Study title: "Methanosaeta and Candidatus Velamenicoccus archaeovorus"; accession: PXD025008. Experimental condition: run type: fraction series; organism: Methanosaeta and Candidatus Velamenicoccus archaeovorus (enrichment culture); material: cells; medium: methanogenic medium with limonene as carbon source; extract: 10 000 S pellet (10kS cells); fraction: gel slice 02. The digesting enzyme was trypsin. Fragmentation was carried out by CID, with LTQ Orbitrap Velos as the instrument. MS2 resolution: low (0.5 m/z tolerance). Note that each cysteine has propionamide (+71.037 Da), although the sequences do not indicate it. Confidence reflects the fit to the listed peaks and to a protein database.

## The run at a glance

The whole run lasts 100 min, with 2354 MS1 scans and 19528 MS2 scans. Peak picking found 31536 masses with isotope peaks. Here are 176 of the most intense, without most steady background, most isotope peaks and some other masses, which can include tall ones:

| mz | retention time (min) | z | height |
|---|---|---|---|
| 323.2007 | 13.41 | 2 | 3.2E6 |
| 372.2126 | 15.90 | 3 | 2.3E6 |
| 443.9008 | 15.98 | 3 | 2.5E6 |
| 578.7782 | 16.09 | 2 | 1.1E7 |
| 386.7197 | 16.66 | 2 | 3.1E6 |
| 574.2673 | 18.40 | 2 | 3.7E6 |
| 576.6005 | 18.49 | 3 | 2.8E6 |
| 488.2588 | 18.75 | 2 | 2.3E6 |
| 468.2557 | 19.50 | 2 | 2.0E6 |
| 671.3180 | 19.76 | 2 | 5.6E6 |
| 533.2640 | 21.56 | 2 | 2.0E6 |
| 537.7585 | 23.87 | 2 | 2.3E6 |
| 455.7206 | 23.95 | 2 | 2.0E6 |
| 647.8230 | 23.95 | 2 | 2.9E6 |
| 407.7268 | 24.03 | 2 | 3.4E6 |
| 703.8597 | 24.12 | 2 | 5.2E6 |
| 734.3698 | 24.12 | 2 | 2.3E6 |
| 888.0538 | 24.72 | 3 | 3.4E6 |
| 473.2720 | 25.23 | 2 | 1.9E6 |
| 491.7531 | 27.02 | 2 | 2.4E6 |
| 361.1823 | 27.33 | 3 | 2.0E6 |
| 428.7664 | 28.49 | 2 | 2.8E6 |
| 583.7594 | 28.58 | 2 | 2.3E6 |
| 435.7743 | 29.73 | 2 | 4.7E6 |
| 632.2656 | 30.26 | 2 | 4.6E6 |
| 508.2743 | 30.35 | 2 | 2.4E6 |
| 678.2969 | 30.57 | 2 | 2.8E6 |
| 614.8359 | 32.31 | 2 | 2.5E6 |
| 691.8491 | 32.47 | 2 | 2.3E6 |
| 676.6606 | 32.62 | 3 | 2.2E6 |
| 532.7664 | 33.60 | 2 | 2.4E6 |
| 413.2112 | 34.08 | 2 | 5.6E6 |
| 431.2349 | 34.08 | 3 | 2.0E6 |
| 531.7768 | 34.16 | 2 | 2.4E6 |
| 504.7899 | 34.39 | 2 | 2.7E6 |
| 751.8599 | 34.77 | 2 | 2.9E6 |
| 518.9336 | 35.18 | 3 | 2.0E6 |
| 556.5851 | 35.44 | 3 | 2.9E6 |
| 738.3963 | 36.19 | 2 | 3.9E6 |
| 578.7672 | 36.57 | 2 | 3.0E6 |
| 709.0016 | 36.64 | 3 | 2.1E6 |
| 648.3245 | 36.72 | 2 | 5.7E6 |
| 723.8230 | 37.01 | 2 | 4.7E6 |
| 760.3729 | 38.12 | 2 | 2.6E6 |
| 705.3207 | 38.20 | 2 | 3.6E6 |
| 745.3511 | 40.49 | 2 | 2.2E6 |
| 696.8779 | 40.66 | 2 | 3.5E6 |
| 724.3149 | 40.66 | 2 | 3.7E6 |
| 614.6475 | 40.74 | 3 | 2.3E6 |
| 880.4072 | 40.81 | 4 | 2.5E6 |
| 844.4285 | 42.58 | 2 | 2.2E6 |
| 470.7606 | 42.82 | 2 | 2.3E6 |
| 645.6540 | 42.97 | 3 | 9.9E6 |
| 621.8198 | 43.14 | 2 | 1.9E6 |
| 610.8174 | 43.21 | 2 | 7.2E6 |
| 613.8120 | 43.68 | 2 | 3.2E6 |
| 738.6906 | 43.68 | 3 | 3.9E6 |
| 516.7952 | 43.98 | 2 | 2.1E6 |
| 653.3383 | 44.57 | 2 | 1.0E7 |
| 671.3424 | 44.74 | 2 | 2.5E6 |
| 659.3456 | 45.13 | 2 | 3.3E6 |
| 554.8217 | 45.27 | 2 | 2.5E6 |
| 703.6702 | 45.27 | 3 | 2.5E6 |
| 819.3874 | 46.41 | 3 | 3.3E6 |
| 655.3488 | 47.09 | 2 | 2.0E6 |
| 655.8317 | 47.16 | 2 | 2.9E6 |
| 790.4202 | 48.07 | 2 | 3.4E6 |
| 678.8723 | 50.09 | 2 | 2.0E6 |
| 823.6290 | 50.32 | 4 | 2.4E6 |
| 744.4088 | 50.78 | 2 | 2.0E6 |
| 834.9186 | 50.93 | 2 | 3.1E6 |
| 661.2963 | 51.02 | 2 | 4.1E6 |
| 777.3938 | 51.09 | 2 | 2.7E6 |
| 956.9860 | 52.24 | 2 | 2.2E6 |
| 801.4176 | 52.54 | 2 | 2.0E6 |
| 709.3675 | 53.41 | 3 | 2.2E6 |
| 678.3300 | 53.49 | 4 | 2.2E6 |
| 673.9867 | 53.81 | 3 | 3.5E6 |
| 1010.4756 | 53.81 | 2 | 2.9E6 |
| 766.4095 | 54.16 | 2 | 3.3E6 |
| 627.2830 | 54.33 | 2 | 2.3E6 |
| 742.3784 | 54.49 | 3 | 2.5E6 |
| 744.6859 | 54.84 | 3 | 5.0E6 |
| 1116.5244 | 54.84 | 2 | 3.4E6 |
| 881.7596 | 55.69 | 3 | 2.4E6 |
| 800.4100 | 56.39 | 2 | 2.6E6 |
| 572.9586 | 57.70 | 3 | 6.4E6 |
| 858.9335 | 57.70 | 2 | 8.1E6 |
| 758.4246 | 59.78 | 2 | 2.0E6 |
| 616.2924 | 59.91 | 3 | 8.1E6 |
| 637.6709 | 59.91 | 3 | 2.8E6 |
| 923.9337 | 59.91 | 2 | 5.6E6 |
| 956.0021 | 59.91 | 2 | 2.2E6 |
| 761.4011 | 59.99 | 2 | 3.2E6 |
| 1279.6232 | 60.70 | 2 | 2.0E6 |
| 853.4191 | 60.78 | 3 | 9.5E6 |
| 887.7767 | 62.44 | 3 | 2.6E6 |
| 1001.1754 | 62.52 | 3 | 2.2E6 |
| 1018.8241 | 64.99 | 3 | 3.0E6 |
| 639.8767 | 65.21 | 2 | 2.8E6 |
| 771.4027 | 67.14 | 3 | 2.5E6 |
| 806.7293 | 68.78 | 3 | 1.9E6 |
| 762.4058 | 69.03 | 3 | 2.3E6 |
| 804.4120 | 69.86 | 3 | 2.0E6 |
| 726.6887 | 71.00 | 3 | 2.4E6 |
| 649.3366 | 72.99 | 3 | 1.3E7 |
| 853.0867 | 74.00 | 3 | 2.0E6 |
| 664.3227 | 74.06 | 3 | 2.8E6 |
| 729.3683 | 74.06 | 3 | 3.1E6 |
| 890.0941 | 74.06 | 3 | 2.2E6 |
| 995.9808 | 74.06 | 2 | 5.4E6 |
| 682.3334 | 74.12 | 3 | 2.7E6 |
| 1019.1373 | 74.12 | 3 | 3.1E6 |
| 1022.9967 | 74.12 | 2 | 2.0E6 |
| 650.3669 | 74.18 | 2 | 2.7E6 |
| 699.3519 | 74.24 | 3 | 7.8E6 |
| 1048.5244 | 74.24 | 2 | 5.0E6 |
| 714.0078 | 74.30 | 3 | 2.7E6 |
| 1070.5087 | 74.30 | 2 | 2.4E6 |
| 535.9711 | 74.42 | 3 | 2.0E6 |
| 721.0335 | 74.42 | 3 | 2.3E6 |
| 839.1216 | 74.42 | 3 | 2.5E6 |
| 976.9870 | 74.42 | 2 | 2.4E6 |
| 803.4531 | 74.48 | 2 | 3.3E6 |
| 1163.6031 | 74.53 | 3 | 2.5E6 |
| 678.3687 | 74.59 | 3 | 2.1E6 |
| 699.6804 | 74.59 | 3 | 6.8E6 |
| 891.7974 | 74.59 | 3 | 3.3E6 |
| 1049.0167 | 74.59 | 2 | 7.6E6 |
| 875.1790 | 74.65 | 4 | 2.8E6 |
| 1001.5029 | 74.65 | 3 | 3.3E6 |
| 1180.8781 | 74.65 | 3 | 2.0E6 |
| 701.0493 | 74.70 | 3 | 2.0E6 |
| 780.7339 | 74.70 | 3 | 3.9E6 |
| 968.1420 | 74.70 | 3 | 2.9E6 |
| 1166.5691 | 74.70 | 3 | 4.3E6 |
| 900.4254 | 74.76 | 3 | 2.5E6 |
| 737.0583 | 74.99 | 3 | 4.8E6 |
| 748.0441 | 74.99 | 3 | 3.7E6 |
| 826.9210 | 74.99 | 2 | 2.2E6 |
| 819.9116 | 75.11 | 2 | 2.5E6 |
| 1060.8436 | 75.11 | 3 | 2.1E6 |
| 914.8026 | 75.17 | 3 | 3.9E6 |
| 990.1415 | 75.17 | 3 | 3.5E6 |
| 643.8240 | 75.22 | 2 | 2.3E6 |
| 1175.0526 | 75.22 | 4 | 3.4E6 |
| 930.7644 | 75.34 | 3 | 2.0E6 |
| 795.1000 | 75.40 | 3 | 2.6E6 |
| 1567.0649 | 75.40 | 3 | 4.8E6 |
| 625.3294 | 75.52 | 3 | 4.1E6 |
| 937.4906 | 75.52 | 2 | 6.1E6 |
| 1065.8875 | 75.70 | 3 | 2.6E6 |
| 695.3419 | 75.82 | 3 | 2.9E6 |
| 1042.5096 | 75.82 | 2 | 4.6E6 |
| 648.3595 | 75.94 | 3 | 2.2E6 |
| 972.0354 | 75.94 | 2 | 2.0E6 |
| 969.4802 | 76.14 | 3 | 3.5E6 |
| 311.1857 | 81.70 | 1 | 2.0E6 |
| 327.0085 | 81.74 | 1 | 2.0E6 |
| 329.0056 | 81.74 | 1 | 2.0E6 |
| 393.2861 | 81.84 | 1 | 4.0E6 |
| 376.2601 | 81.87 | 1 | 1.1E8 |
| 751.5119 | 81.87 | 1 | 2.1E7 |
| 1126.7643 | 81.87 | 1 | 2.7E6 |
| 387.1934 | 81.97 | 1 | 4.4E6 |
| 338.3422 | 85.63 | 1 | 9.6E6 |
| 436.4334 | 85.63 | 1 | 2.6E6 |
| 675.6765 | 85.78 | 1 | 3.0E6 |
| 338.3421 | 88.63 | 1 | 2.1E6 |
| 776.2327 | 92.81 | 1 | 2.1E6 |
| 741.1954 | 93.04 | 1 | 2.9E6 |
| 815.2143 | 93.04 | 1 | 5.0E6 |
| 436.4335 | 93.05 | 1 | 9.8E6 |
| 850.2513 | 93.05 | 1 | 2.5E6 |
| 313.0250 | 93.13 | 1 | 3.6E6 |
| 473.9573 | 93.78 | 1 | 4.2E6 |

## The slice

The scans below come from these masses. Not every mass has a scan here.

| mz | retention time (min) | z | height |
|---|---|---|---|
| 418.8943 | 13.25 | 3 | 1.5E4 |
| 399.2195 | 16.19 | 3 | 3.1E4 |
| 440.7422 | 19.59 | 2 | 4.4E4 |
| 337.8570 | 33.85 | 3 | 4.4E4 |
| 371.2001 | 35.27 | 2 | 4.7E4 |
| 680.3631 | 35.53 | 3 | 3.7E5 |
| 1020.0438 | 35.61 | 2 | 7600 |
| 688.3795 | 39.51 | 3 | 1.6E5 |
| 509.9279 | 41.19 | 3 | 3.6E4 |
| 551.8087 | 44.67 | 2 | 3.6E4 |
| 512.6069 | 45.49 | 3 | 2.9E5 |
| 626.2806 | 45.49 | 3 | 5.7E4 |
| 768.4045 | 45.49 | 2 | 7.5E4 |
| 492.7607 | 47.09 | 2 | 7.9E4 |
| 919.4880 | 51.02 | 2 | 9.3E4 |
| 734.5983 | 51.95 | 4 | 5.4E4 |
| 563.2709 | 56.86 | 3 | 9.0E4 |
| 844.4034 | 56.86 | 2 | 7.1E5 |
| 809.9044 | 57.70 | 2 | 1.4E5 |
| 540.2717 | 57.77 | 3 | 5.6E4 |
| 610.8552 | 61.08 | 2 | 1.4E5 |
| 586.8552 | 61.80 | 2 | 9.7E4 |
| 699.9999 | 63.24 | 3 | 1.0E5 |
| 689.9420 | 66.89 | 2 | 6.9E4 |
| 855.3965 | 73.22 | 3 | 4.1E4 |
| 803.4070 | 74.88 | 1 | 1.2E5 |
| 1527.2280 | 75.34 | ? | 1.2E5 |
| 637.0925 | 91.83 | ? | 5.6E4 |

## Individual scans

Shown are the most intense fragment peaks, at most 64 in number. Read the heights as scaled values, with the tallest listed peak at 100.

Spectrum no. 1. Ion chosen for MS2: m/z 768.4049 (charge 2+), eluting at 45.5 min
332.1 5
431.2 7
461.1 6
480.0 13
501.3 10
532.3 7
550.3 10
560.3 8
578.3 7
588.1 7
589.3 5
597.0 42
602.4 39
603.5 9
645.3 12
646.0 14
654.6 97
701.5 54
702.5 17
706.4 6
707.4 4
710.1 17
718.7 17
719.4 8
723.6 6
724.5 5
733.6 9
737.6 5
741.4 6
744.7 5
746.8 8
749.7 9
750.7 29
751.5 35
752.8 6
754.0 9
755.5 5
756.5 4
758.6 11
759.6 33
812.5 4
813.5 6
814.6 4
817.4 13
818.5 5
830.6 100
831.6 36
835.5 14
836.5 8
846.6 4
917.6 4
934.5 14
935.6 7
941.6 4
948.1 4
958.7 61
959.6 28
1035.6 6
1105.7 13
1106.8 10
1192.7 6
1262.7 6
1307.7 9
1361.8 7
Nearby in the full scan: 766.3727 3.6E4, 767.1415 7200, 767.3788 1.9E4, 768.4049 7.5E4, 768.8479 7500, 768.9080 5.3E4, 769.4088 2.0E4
Interpreted peaks: b4 at 431.2 | y8(2+) at 480.0 | y4 at 501.3 | a5 at 550.3 | b5-H2O at 560.3 | b5 at 578.3 | y10(2+) at 597.0 | y5 at 602.4 | y5 isotope at 603.5 | y11(2+) at 654.6 | y6 at 701.5 | y6 isotope at 702.5 | b6 at 706.4 | y12-H2O(2+) at 710.1 | precursor-H2O(2+) at 759.6 | y7-H2O at 812.5 | y7-NH3 at 813.5 | b7-H2O at 817.4 | y7 at 830.6 | y7 isotope at 831.6 | b7 at 835.5 | b7 isotope at 836.5 | b8-NH3 at 917.6 | b8 at 934.5 | b8 isotope at 935.6 | y8-NH3 at 941.6 | y8 at 958.7 | y8 isotope at 959.6 | b9 at 1035.6 | y9 at 1105.7 | y9 isotope at 1106.8 | y10 at 1192.7 | b11 at 1262.7 | y11 at 1307.7 | b12 at 1361.8
ID: VEDSFKEVTNIVR
Est. probability: 0.99
Next best: -

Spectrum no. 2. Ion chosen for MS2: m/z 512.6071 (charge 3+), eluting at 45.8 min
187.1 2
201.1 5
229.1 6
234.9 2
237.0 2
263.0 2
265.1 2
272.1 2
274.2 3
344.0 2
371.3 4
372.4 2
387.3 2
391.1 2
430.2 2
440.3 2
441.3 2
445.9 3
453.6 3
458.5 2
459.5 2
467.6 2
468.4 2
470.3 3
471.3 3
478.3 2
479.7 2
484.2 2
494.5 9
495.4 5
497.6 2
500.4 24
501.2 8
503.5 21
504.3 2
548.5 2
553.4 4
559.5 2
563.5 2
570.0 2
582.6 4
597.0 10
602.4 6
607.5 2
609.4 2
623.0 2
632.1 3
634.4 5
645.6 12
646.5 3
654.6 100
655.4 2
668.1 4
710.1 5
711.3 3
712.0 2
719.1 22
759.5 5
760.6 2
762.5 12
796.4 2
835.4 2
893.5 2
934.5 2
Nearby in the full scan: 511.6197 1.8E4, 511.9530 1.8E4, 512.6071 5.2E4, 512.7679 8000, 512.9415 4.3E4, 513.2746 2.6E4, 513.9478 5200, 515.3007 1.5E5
Same neutral mass as scan 1, in a different charge state and at about the same time. Shared peaks include scan 1's y5, y10(2+) and y11(2+).
Interpreted peaks: a2 at 201.1 | b2 at 229.1 | y2 at 274.2 | b8(2+) at 467.6 | y9(2+) at 553.4 | y10(2+) at 597.0 | y5 at 602.4 | y11-H2O(2+) at 645.6 | y11(2+) at 654.6 | y12(2+) at 719.1
ID: VEDSFKEVTNIVR
Est. probability: 0.99
Next best: -

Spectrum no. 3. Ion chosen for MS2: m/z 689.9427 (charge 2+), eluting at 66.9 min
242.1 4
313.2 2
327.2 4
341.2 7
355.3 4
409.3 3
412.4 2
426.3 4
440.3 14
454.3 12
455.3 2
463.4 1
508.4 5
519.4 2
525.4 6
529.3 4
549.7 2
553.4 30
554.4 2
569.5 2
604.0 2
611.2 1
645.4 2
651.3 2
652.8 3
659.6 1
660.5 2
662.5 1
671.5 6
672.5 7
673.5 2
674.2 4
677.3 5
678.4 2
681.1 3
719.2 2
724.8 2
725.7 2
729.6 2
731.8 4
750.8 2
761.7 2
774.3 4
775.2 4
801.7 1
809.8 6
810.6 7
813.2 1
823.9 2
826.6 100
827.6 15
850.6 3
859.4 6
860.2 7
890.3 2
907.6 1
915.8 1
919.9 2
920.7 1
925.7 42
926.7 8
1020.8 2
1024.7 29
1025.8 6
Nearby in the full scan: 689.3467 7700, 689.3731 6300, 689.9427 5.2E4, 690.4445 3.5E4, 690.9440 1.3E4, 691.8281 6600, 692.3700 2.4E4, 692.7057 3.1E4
Interpreted peaks: b3 at 242.1 | a4 at 327.2 | y3-H2O at 341.2 | b4 at 355.3 | a5 at 426.3 | b5 at 454.3 | b5 isotope at 455.3 | a6 at 525.4 | y5 at 529.3 | b6 at 553.4 | b6 isotope at 554.4 | precursor-H2O(2+) at 681.1 | y7 at 729.6 | y8 at 826.6 | y8 isotope at 827.6 | b9 at 850.6 | y9 at 925.7 | y9 isotope at 926.7 | y10 at 1024.7 | y10 isotope at 1025.8
ID: IGAIVVPSLGIALR
Est. probability: 0.99
Next best: -

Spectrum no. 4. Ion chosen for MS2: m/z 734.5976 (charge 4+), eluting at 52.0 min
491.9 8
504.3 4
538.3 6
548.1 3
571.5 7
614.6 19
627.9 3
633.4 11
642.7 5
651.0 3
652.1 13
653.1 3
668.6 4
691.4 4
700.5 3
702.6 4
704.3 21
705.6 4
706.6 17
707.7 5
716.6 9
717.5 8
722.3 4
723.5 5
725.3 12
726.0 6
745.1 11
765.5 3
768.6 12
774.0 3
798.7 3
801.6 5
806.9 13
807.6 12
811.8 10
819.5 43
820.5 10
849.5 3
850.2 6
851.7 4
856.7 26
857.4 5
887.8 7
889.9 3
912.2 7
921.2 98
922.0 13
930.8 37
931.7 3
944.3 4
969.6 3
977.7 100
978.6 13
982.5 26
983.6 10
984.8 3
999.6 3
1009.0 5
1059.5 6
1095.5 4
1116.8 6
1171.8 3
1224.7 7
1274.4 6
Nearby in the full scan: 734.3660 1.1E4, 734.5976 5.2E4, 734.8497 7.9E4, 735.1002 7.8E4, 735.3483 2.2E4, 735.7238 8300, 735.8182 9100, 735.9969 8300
Interpreted peaks: y4 at 504.3 | b16(3+) at 614.6 | y5 at 633.4 | b17(3+) at 652.1 | b12(2+) at 668.6 | y6 at 704.3 | b18(3+) or y17-NH3(3+) at 706.6 | b13-H2O(2+) at 716.6 | b13(2+) at 725.3 | b19(3+) at 745.1 | b14(2+) at 806.9 | b21(3+) at 811.8 | y7 at 819.5 | y7 isotope at 820.5 | b15(2+) at 856.7 | b16(2+) at 921.2 | b24(3+) at 930.8 | b17(2+) at 977.7 | y8 at 982.5 | y8 isotope at 983.6 | y9 at 1095.5 | b19(2+) at 1116.8
ID: LSESAKGEKEEFNYVEIYDAEDIEK
Est. probability: 0.99
Next best: -

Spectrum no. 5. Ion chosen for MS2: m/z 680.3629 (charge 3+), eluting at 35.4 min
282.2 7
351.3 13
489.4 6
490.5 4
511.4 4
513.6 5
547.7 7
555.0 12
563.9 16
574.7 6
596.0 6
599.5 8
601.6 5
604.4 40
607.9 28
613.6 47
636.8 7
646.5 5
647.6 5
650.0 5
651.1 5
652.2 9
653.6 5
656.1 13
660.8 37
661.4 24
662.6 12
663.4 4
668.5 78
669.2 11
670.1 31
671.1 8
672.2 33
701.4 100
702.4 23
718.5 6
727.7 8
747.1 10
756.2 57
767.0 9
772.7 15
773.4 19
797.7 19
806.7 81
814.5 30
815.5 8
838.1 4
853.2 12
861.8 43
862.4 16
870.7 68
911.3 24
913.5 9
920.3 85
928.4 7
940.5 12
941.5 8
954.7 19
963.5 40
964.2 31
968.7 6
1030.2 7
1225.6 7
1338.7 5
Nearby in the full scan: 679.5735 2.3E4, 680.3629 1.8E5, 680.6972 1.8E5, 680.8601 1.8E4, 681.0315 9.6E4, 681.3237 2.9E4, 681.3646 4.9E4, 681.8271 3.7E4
Interpreted peaks: b3-H2O at 282.2 | y7(2+) at 351.3 | y5 at 489.4 | b5-H2O at 511.4 | b11(2+) at 513.6 | b12-H2O(2+) at 555.0 | b12(2+) at 563.9 | y6 at 604.4 | b13(2+) at 613.6 | b14(2+) at 670.1 | y7 at 701.4 | y7 isotope at 702.4 | y15(2+) at 727.7 | y16-H2O(2+) at 747.1 | y16(2+) at 756.2 | b16-H2O(2+) at 767.0 | y17(2+) at 806.7 | y8 at 814.5 | y8 isotope at 815.5 | y18(2+) at 870.7 | y9 at 913.5 | y19(2+) at 920.3 | y20-H2O(2+) at 954.7 | y20(2+) at 963.5 | b10 at 968.7 | b13 at 1225.6 | b14 at 1338.7
ID: ISVQTGTSHGGTVLPDGTIAK
Est. probability: 0.99
Next best: -

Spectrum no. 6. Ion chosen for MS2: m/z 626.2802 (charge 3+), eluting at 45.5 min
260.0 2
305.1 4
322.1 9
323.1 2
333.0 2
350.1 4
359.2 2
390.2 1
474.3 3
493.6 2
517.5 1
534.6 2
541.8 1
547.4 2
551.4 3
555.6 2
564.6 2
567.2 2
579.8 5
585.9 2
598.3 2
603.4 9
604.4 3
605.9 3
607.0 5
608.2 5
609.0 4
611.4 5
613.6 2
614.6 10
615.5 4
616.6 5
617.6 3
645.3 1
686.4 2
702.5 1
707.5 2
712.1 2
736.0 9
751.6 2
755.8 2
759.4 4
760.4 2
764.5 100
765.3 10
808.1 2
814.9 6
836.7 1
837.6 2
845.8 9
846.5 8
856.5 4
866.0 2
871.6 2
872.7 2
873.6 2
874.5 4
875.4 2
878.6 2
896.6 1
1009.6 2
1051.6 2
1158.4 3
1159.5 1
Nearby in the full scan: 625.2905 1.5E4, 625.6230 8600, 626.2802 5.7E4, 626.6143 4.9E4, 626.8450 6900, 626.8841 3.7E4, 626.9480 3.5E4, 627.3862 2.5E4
Interpreted peaks: a2 at 322.1 | b2 at 350.1 | y4 at 474.3 | y5 at 603.4 | y5 isotope at 604.4 | y11-H2O(2+) at 611.4 | y13(2+) at 736.0 | y7 at 759.4 | y7 isotope at 760.4 | y14(2+) at 764.5 | y15(2+) at 845.8 | y8-H2O at 856.5 | y8 at 874.5 | y8 isotope at 875.4
ID: WYGGCEHVDGVEDLAR
Est. probability: 0.99
Next best: -

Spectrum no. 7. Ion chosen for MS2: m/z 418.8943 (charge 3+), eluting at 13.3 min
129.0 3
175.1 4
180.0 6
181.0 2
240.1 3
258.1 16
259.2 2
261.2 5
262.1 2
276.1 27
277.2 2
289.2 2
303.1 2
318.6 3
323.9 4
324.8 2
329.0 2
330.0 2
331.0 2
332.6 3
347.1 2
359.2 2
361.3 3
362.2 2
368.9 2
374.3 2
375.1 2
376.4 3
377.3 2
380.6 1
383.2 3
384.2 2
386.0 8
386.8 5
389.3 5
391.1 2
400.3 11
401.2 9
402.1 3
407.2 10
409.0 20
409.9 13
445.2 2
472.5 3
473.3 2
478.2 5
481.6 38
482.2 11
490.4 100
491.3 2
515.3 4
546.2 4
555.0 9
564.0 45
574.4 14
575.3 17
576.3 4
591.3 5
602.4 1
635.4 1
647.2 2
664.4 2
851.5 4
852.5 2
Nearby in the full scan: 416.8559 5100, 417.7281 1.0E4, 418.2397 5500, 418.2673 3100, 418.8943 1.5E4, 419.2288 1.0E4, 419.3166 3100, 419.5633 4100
Interpreted peaks: y2-H2O at 258.1 | y2 at 276.1 | b7(2+) at 389.3 | y4 at 478.2 | b9-H2O(2+) at 481.6 | b9(2+) at 490.4 | y9(2+) at 515.3 | b10(2+) or y10-H2O(2+) at 555.0 | y10(2+) at 564.0 | y5-NH3 at 574.4 | y5 at 591.3 | b6 at 664.4
ID: KPTISHLSDEK
Est. probability: 0.99
Next best: -

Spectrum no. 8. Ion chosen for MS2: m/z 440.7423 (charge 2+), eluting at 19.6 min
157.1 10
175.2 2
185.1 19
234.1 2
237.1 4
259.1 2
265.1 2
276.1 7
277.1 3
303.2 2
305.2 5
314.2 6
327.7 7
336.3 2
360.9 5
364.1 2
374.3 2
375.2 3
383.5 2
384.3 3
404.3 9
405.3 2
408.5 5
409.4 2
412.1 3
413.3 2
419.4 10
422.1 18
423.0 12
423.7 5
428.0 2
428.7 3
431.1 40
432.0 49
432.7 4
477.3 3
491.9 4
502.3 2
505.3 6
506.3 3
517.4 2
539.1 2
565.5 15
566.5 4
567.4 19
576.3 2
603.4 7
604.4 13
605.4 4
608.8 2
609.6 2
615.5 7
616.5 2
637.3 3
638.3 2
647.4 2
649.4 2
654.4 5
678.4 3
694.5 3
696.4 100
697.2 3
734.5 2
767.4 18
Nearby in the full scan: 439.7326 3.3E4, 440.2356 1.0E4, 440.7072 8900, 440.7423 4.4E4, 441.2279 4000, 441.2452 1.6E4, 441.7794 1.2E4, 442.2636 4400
Interpreted peaks: a2 at 157.1 | b2 at 185.1 | y2 at 234.1 | y3 at 305.2 | b3 at 314.2 | y4 at 404.3 | y4 isotope at 405.3 | precursor-H2O(2+) at 432.0 | b4 at 477.3 | y5 at 567.4 | b5 at 576.3 | b6 at 647.4 | y6-H2O at 678.4 | y6 at 696.4 | y6 isotope at 697.2 | y7 at 767.4
ID: LAEYVASK
Est. probability: 0.99
Next best: -

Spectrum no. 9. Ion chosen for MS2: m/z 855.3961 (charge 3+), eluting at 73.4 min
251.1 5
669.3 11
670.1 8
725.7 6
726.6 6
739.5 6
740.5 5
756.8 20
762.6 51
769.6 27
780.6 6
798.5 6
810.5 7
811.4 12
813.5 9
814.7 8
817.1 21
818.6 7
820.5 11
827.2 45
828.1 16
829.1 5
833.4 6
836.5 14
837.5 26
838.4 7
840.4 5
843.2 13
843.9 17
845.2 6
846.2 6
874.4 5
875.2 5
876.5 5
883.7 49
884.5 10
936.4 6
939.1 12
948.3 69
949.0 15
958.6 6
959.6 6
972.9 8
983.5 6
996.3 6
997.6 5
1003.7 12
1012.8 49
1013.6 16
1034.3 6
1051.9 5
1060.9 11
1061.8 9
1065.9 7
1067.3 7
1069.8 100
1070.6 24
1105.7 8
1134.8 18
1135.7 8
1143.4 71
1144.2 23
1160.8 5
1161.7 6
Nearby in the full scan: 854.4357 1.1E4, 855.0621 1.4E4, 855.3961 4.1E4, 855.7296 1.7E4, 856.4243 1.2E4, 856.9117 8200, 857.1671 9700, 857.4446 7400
Interpreted peaks: a2 at 251.1 | b5 at 669.3 | y18(3+) at 762.6 | y12(2+) at 769.6 | b6 at 798.5 | y19(3+) at 817.1 | y13(2+) at 827.2 | y6-NH3 at 833.4 | y14(2+) at 883.7 | y15-H2O(2+) at 939.1 | y15(2+) at 948.3 | y16-H2O(2+) at 1003.7 | y16(2+) at 1012.8 | y17(2+) at 1069.8 | y18(2+) at 1143.4
ID: DYFNEEIDSIWVDSKDEFRR via the M+1 peak
Est. probability: 0.90
Next best: -

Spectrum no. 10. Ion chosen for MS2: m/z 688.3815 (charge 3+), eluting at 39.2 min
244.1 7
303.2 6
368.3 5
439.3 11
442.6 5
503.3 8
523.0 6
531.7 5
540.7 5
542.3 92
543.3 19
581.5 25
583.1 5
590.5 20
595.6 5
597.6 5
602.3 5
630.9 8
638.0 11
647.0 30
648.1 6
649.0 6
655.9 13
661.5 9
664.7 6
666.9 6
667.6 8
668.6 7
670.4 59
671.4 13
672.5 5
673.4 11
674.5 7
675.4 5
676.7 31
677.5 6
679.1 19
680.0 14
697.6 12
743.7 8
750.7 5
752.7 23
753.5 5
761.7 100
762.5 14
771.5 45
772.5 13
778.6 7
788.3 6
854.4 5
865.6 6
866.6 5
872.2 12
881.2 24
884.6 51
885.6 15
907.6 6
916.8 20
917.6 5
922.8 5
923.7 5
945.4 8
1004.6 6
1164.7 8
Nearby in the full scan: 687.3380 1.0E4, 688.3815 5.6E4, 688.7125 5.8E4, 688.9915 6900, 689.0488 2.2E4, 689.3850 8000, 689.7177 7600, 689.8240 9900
Interpreted peaks: y3 at 303.2 | b4 at 368.3 | b5 at 439.3 | y6 at 542.3 | y6 isotope at 543.3 | b13-H2O(2+) at 581.5 | b13(2+) at 590.5 | b14-H2O(2+) at 638.0 | b14(2+) at 647.0 | y7 at 670.4 | y7 isotope at 671.4 | b15(2+) at 697.6 | b16-H2O(2+) at 752.7 | b16(2+) at 761.7 | y8 at 771.5 | y8 isotope at 772.5 | b19-H2O(2+) at 872.2 | b19(2+) at 881.2 | y9 at 884.6 | y9 isotope at 885.6 | b20(2+) at 916.8 | b21(2+) at 945.4
ID: KPAAAPAEAVSSVITQPAAAGR
Est. probability: 0.99
Next best: -

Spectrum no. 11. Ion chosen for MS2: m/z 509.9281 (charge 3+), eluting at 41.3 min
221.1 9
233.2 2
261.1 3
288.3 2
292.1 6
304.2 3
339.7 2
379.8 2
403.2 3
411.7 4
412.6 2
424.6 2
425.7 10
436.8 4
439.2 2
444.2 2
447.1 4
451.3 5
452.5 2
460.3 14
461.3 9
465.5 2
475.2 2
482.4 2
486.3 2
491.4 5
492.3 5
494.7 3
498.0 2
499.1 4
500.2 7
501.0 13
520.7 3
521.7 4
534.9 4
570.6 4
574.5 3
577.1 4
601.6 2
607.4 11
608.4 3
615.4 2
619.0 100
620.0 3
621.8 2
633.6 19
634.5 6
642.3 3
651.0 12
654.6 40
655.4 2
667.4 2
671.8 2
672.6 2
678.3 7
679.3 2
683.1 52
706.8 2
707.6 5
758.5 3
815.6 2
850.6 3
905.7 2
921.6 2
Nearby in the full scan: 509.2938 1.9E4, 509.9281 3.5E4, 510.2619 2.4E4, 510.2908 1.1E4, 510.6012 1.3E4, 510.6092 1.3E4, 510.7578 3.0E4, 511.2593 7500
Interpreted peaks: b2 at 221.1 | b3 at 292.1 | y6(2+) at 339.7 | y3 at 403.2 | b9(2+) at 425.7 | y4 at 460.3 | b5 at 486.3 | b11(2+) at 534.9 | y5 at 607.4 | y5 isotope at 608.4 | y12(2+) at 619.0 | y13(2+) at 654.6 | y6 at 678.3 | y6 isotope at 679.3 | y14(2+) at 683.1 | b10 at 921.6
ID: YGAPPHGGIAFGLDR
Est. probability: 0.99
Next best: -

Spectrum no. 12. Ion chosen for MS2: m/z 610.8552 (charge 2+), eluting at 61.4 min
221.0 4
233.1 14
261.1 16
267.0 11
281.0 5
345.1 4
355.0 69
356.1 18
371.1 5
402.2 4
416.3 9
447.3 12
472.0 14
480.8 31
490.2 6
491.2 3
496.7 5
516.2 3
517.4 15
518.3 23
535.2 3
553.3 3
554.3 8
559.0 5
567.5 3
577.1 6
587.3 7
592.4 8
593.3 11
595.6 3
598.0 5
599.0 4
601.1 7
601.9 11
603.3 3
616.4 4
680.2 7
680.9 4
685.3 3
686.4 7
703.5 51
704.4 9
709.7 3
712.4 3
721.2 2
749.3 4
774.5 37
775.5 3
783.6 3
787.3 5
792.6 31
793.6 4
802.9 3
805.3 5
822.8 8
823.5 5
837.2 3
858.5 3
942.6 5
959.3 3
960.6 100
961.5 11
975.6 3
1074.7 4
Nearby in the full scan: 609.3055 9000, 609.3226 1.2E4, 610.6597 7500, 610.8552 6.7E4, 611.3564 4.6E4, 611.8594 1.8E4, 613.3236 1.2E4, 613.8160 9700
Interpreted peaks: a2 at 233.1 | b2 at 261.1 | y3 at 345.1 | y4 at 416.3 | b3 at 447.3 | y9-H2O(2+) at 472.0 | y9(2+) at 480.8 | a4 at 490.2 | y5 at 517.4 | b4 at 518.3 | y10(2+) at 554.3 | b5-H2O at 587.3 | precursor-H2O(2+) at 601.9 | y6 at 616.4 | y7 at 703.5 | b6 at 704.4 | y8 at 774.5 | y8 isotope at 775.5 | b7-H2O at 787.3 | b8-H2O at 858.5 | y9-H2O at 942.6 | y9 at 960.6 | y9 isotope at 961.5 | b9 at 975.6 | b10 at 1074.7
ID: LFWASVTAVVK
Est. probability: 0.99
Next best: -

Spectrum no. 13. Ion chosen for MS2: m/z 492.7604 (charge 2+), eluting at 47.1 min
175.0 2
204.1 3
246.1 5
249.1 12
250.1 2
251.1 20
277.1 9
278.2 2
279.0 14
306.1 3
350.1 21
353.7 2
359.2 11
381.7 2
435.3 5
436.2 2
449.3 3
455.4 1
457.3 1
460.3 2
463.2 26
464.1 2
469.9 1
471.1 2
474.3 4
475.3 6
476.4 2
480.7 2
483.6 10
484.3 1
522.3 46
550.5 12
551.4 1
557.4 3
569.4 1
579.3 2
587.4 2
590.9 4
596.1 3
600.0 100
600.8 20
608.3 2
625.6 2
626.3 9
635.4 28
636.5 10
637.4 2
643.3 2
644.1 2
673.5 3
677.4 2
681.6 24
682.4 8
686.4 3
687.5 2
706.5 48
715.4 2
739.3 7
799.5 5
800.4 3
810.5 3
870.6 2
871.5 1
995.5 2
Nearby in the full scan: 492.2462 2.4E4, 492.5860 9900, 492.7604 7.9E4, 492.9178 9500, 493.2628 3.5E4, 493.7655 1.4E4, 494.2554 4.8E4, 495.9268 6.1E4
Interpreted peaks: y2 at 246.1 | a2 at 251.1 | b2 at 279.0 | b3 at 350.1 | y3 at 359.2 | b4 at 463.2 | b4 isotope at 464.1 | precursor-H2O(2+) at 483.6 | y4 at 522.3 | b5-H2O at 608.3 | b5 at 626.3 | y5 at 635.4 | y5 isotope at 636.5 | y6 at 706.5 | b6 at 739.3 | b7 at 810.5
ID: DYALYLAR
Est. probability: 0.99
Next best: -

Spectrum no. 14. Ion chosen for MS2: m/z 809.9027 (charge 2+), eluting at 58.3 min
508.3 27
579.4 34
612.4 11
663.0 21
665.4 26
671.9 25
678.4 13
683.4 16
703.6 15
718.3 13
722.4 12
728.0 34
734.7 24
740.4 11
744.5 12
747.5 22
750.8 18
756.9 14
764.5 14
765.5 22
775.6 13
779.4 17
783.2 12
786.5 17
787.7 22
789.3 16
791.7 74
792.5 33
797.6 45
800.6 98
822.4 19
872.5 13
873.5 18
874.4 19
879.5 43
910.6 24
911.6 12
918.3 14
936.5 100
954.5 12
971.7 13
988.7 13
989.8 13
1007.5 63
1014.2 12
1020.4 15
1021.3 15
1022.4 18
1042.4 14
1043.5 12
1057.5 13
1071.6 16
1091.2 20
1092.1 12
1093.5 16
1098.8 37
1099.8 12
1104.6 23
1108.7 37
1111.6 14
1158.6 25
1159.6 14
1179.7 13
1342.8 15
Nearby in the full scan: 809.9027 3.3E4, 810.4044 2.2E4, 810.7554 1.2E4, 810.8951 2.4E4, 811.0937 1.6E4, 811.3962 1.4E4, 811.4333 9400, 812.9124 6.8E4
Interpreted peaks: y3 at 508.3 | y4 at 579.4 | b5 at 612.4 | b6-H2O at 665.4 | y13(2+) at 671.9 | y5 at 678.4 | b6 at 683.4 | b7-H2O at 722.4 | b7 at 740.4 | y6 at 765.5 | b8-H2O at 779.4 | precursor-H2O(2+) at 800.6 | y7 at 822.4 | y8 at 879.5 | y9 at 936.5 | y10 at 1007.5 | b12-H2O at 1093.5 | y11 at 1108.7 | b12 at 1111.6 | y12 at 1179.7 | y13 at 1342.8
ID: YLYATAGGGSVAFWR
Est. probability: 0.99
Next best: -

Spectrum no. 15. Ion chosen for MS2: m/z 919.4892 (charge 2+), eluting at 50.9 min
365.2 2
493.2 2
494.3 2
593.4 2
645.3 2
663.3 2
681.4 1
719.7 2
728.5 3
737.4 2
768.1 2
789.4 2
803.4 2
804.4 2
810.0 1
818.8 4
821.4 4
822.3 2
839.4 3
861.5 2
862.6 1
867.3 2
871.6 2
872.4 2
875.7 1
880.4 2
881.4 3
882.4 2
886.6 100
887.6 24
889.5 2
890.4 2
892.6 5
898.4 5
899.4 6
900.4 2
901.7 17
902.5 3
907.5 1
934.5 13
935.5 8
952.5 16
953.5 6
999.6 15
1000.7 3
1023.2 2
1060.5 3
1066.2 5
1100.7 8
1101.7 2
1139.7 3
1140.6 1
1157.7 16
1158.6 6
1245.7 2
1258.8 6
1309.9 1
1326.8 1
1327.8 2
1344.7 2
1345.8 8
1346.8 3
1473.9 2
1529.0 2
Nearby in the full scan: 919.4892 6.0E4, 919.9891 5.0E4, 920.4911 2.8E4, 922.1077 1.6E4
Interpreted peaks: no assignments
ID: no peptide assigned

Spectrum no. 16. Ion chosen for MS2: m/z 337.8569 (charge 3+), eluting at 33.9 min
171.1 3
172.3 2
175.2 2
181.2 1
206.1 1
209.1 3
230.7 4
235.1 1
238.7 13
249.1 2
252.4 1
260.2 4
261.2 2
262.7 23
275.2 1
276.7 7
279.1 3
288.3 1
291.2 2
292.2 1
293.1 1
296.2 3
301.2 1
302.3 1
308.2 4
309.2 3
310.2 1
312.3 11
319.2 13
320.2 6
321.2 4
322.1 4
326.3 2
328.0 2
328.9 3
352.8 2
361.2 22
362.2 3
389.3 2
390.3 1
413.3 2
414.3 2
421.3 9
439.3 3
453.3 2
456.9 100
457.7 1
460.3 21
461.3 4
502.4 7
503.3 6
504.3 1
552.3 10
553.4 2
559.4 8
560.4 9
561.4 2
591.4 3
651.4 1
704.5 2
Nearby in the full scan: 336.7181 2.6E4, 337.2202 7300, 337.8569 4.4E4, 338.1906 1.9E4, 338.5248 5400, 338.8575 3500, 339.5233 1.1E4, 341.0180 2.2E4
Interpreted peaks: b2 at 171.1 | y3(2+) at 230.7 | b5(2+) at 276.7 | y4(2+) at 296.2 | b3 at 308.2 | b6(2+) at 326.3 | y2 at 361.2 | y2 isotope at 362.2 | b4 or y6(2+) at 421.3 | y7(2+) at 456.9 | y3 at 460.3 | y3 isotope at 461.3 | b5 at 552.3 | b5 isotope at 553.4 | y4 at 591.4
ID: VAHIMVWR
Est. probability: 0.99
Next best: -

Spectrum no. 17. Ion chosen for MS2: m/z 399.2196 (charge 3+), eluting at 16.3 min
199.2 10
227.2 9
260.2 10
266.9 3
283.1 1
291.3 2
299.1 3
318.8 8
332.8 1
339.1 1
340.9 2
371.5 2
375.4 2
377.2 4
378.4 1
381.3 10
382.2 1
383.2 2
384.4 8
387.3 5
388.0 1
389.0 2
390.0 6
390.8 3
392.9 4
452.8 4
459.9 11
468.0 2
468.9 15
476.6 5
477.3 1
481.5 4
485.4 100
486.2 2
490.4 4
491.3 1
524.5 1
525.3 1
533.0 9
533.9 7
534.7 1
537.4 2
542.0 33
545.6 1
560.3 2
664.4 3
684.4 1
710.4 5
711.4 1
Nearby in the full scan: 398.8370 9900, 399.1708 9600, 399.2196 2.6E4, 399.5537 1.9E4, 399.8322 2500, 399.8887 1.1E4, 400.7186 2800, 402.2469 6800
Interpreted peaks: a2 at 199.2 | b2 at 227.2 | y2 at 260.2 | b6(2+) at 318.8 | b9-H2O(2+) at 459.9 | b9(2+) at 468.9 | y9(2+) at 485.4 | y10-H2O(2+) at 533.0 | y10(2+) at 542.0
ID: ILSNHAGQDLK
Est. probability: 0.99
Next best: -

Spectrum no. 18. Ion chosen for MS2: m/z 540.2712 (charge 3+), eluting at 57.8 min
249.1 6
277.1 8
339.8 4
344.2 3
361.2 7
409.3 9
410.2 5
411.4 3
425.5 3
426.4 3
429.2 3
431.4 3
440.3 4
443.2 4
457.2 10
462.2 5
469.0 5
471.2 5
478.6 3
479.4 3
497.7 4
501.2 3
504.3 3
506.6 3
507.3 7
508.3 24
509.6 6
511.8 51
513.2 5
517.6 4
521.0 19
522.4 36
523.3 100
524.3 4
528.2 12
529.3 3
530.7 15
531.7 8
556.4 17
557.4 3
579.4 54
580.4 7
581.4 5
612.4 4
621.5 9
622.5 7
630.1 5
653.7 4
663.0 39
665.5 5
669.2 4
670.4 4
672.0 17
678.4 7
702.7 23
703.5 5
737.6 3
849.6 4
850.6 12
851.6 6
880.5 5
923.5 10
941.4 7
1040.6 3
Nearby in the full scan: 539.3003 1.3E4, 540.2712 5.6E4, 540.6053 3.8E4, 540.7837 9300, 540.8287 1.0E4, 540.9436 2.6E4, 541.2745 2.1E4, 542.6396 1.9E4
Same neutral mass as scan 14, at another charge. The peaks in common include that scan's b5, y3, y4, y5 and y13(2+).
Interpreted peaks: b2 at 277.1 | y2-NH3 at 344.2 | y2 at 361.2 | b10(2+) at 471.2 | y10(2+) at 504.3 | y3 at 508.3 | b11-H2O(2+) at 511.8 | b11(2+) at 521.0 | b12(2+) at 556.4 | y4 at 579.4 | y4 isotope at 580.4 | b5 at 612.4 | y13-H2O(2+) at 663.0 | y13(2+) at 672.0 | y5 at 678.4 | b10-H2O at 923.5 | b10 at 941.4 | b11 at 1040.6
ID: YLYATAGGGSVAFWR
Est. probability: 0.99
Next best: -

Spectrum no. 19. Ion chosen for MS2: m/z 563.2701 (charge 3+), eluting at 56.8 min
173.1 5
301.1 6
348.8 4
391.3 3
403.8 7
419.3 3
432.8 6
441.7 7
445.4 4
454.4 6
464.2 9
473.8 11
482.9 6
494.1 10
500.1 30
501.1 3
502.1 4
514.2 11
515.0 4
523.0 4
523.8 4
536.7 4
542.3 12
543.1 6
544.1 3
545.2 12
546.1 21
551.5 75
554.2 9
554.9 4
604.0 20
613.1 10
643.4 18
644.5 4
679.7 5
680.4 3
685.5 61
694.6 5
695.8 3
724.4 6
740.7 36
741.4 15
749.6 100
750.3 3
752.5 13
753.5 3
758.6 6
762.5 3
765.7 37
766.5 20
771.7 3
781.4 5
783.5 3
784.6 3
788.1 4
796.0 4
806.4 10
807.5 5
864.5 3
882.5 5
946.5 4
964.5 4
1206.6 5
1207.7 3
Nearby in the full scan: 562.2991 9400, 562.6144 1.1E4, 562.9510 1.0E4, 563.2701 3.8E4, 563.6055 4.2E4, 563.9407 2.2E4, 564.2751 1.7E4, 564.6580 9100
Interpreted peaks: b2 at 173.1 | b3 at 301.1 | b7(2+) at 391.3 | y6(2+) at 403.8 | y7(2+) at 454.4 | b4 at 464.2 | y8-H2O(2+) at 473.8 | y8(2+) at 482.9 | b9-H2O(2+) at 514.2 | y4 at 542.3 | y10-H2O(2+) at 604.0 | y10(2+) at 613.1 | y5 at 643.4 | y5 isotope at 644.5 | y11-H2O(2+) at 685.5 | b6 at 724.4 | y12-H2O(2+) at 749.6 | y12(2+) at 758.6 | b7 at 781.4 | y6 at 806.4 | y6 isotope at 807.5 | b8 at 882.5 | y8-H2O at 946.5 | y8 at 964.5 | y10-H2O at 1206.6 | y10-H2O isotope at 1207.7
ID: TAQYPYGTYTTFFK
Est. probability: 0.99
Next best: -

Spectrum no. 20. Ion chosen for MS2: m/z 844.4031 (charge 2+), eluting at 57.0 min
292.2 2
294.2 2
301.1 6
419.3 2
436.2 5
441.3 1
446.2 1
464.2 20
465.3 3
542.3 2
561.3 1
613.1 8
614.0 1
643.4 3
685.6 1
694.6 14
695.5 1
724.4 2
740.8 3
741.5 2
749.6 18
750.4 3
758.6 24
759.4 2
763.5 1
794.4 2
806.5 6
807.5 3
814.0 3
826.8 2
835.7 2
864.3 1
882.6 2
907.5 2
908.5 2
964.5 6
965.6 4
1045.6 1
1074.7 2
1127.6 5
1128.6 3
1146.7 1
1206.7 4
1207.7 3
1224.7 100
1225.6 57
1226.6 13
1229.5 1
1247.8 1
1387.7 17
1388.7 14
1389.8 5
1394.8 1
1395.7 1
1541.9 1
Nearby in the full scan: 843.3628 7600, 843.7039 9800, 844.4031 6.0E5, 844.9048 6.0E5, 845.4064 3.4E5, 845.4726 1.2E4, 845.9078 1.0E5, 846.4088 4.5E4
Same neutral mass as scan 19, at another charge and at about the same time. Recurring here: scan 19's b6, b8, y4, y5, y6, y8, y10(2+) and y12(2+).
Interpreted peaks: y2 at 294.2 | b3 at 301.1 | a4 at 436.2 | y3 at 441.3 | b4-H2O at 446.2 | b4 at 464.2 | b4 isotope at 465.3 | y4 at 542.3 | b5 at 561.3 | y10(2+) at 613.1 | y5 at 643.4 | y11(2+) at 694.6 | b6 at 724.4 | y12-H2O(2+) at 749.6 | y12(2+) at 758.6 | y6 at 806.5 | y6 isotope at 807.5 | b8 at 882.6 | y7 at 907.5 | y8 at 964.5 | y8 isotope at 965.6 | y9 at 1127.6 | y10-H2O at 1206.7 | y10 at 1224.7 | y10 isotope at 1225.6 | y11 at 1387.7 | y11 isotope at 1388.7
ID: TAQYPYGTYTTFFK
Est. probability: 0.99
Next best: -

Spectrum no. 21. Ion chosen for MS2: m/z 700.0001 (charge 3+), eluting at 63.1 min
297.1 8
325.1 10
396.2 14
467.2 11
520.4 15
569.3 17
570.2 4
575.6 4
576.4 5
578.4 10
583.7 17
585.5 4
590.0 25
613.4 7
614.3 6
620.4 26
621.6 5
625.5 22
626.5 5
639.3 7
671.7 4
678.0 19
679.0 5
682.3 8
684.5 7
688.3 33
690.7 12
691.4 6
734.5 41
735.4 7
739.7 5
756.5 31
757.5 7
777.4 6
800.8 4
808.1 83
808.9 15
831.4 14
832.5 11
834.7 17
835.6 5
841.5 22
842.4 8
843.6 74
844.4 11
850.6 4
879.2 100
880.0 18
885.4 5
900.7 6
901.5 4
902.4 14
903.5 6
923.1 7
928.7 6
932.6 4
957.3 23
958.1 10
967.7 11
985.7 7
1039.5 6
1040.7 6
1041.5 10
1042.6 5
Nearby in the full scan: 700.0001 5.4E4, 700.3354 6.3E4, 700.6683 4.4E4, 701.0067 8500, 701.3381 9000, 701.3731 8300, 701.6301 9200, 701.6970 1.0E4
Interpreted peaks: b4-NH3 at 325.1 | b5-NH3 at 396.2 | b6-NH3 at 467.2 | y9(2+) at 520.4 | y5 at 569.3 | y5 isotope at 570.2 | b12-H2O(2+) at 590.0 | y11(2+) at 620.4 | b13-H2O(2+) at 625.5 | y12(2+) at 678.0 | y6 at 684.5 | y13(2+) at 734.5 | b15-H2O(2+) at 756.5 | y14(2+) at 808.1 | y7 at 831.4 | b9-H2O at 841.5 | y15(2+) at 843.6 | y16(2+) at 879.2 | y8-NH3 at 885.4 | y8 at 902.4 | y8 isotope at 903.5 | y17(2+) at 928.7 | y18(2+) at 957.3 | b19-H2O(2+) at 967.7 | y19(2+) at 985.7 | y9 at 1039.5 | b11-H2O at 1041.5 | b11-H2O isotope at 1042.6
ID: QGGVAAFIDAEHAFDSTYAK
Est. probability: 0.99
Next best: -

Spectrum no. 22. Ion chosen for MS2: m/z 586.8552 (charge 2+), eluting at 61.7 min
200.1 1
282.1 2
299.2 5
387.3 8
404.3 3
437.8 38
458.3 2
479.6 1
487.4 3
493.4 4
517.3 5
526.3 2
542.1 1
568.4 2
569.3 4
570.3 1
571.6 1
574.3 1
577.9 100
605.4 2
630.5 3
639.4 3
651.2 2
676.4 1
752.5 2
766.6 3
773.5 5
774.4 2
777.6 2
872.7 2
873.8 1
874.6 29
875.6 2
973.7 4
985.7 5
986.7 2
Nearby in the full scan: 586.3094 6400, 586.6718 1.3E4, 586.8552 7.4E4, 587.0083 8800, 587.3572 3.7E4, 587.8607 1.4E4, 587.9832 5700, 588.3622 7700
Interpreted peaks: b3 at 299.2 | y4-NH3 at 387.3 | y4 at 404.3 | y8(2+) at 437.8 | y9(2+) at 487.4 | y5 at 517.3 | b5-NH3 at 526.3 | precursor-H2O(2+) at 577.9 | y6 at 630.5 | b6-NH3 at 639.4 | y8 at 874.6 | y8 isotope at 875.6 | y9 at 973.7
ID: QAVPFLLSGLK
Est. probability: 0.99
Next best: -

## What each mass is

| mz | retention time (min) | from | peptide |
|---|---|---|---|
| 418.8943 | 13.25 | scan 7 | KPTISHLSDEK |
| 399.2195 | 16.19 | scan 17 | ILSNHAGQDLK |
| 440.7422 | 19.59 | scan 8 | LAEYVASK |
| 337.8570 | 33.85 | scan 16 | VAHIMVWR |
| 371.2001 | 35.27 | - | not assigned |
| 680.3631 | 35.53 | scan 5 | ISVQTGTSHGGTVLPDGTIAK |
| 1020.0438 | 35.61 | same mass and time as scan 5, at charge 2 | ISVQTGTSHGGTVLPDGTIAK |
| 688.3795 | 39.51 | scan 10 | KPAAAPAEAVSSVITQPAAAGR |
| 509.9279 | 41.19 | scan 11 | YGAPPHGGIAFGLDR |
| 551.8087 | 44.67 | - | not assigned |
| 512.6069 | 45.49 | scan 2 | VEDSFKEVTNIVR |
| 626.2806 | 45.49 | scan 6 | WYGGCEHVDGVEDLAR |
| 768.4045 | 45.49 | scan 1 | VEDSFKEVTNIVR |
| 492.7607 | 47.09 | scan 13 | DYALYLAR |
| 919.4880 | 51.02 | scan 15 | not assigned |
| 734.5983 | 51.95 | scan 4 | LSESAKGEKEEFNYVEIYDAEDIEK |
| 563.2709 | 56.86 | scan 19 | TAQYPYGTYTTFFK |
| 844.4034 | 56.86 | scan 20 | TAQYPYGTYTTFFK |
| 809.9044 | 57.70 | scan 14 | YLYATAGGGSVAFWR |
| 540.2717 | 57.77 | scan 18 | YLYATAGGGSVAFWR |
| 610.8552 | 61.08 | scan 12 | LFWASVTAVVK |
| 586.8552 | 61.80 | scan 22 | QAVPFLLSGLK |
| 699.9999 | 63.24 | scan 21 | QGGVAAFIDAEHAFDSTYAK |
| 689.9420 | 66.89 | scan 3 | IGAIVVPSLGIALR |
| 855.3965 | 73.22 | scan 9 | DYFNEEIDSIWVDSKDEFRR via the M+1 peak |
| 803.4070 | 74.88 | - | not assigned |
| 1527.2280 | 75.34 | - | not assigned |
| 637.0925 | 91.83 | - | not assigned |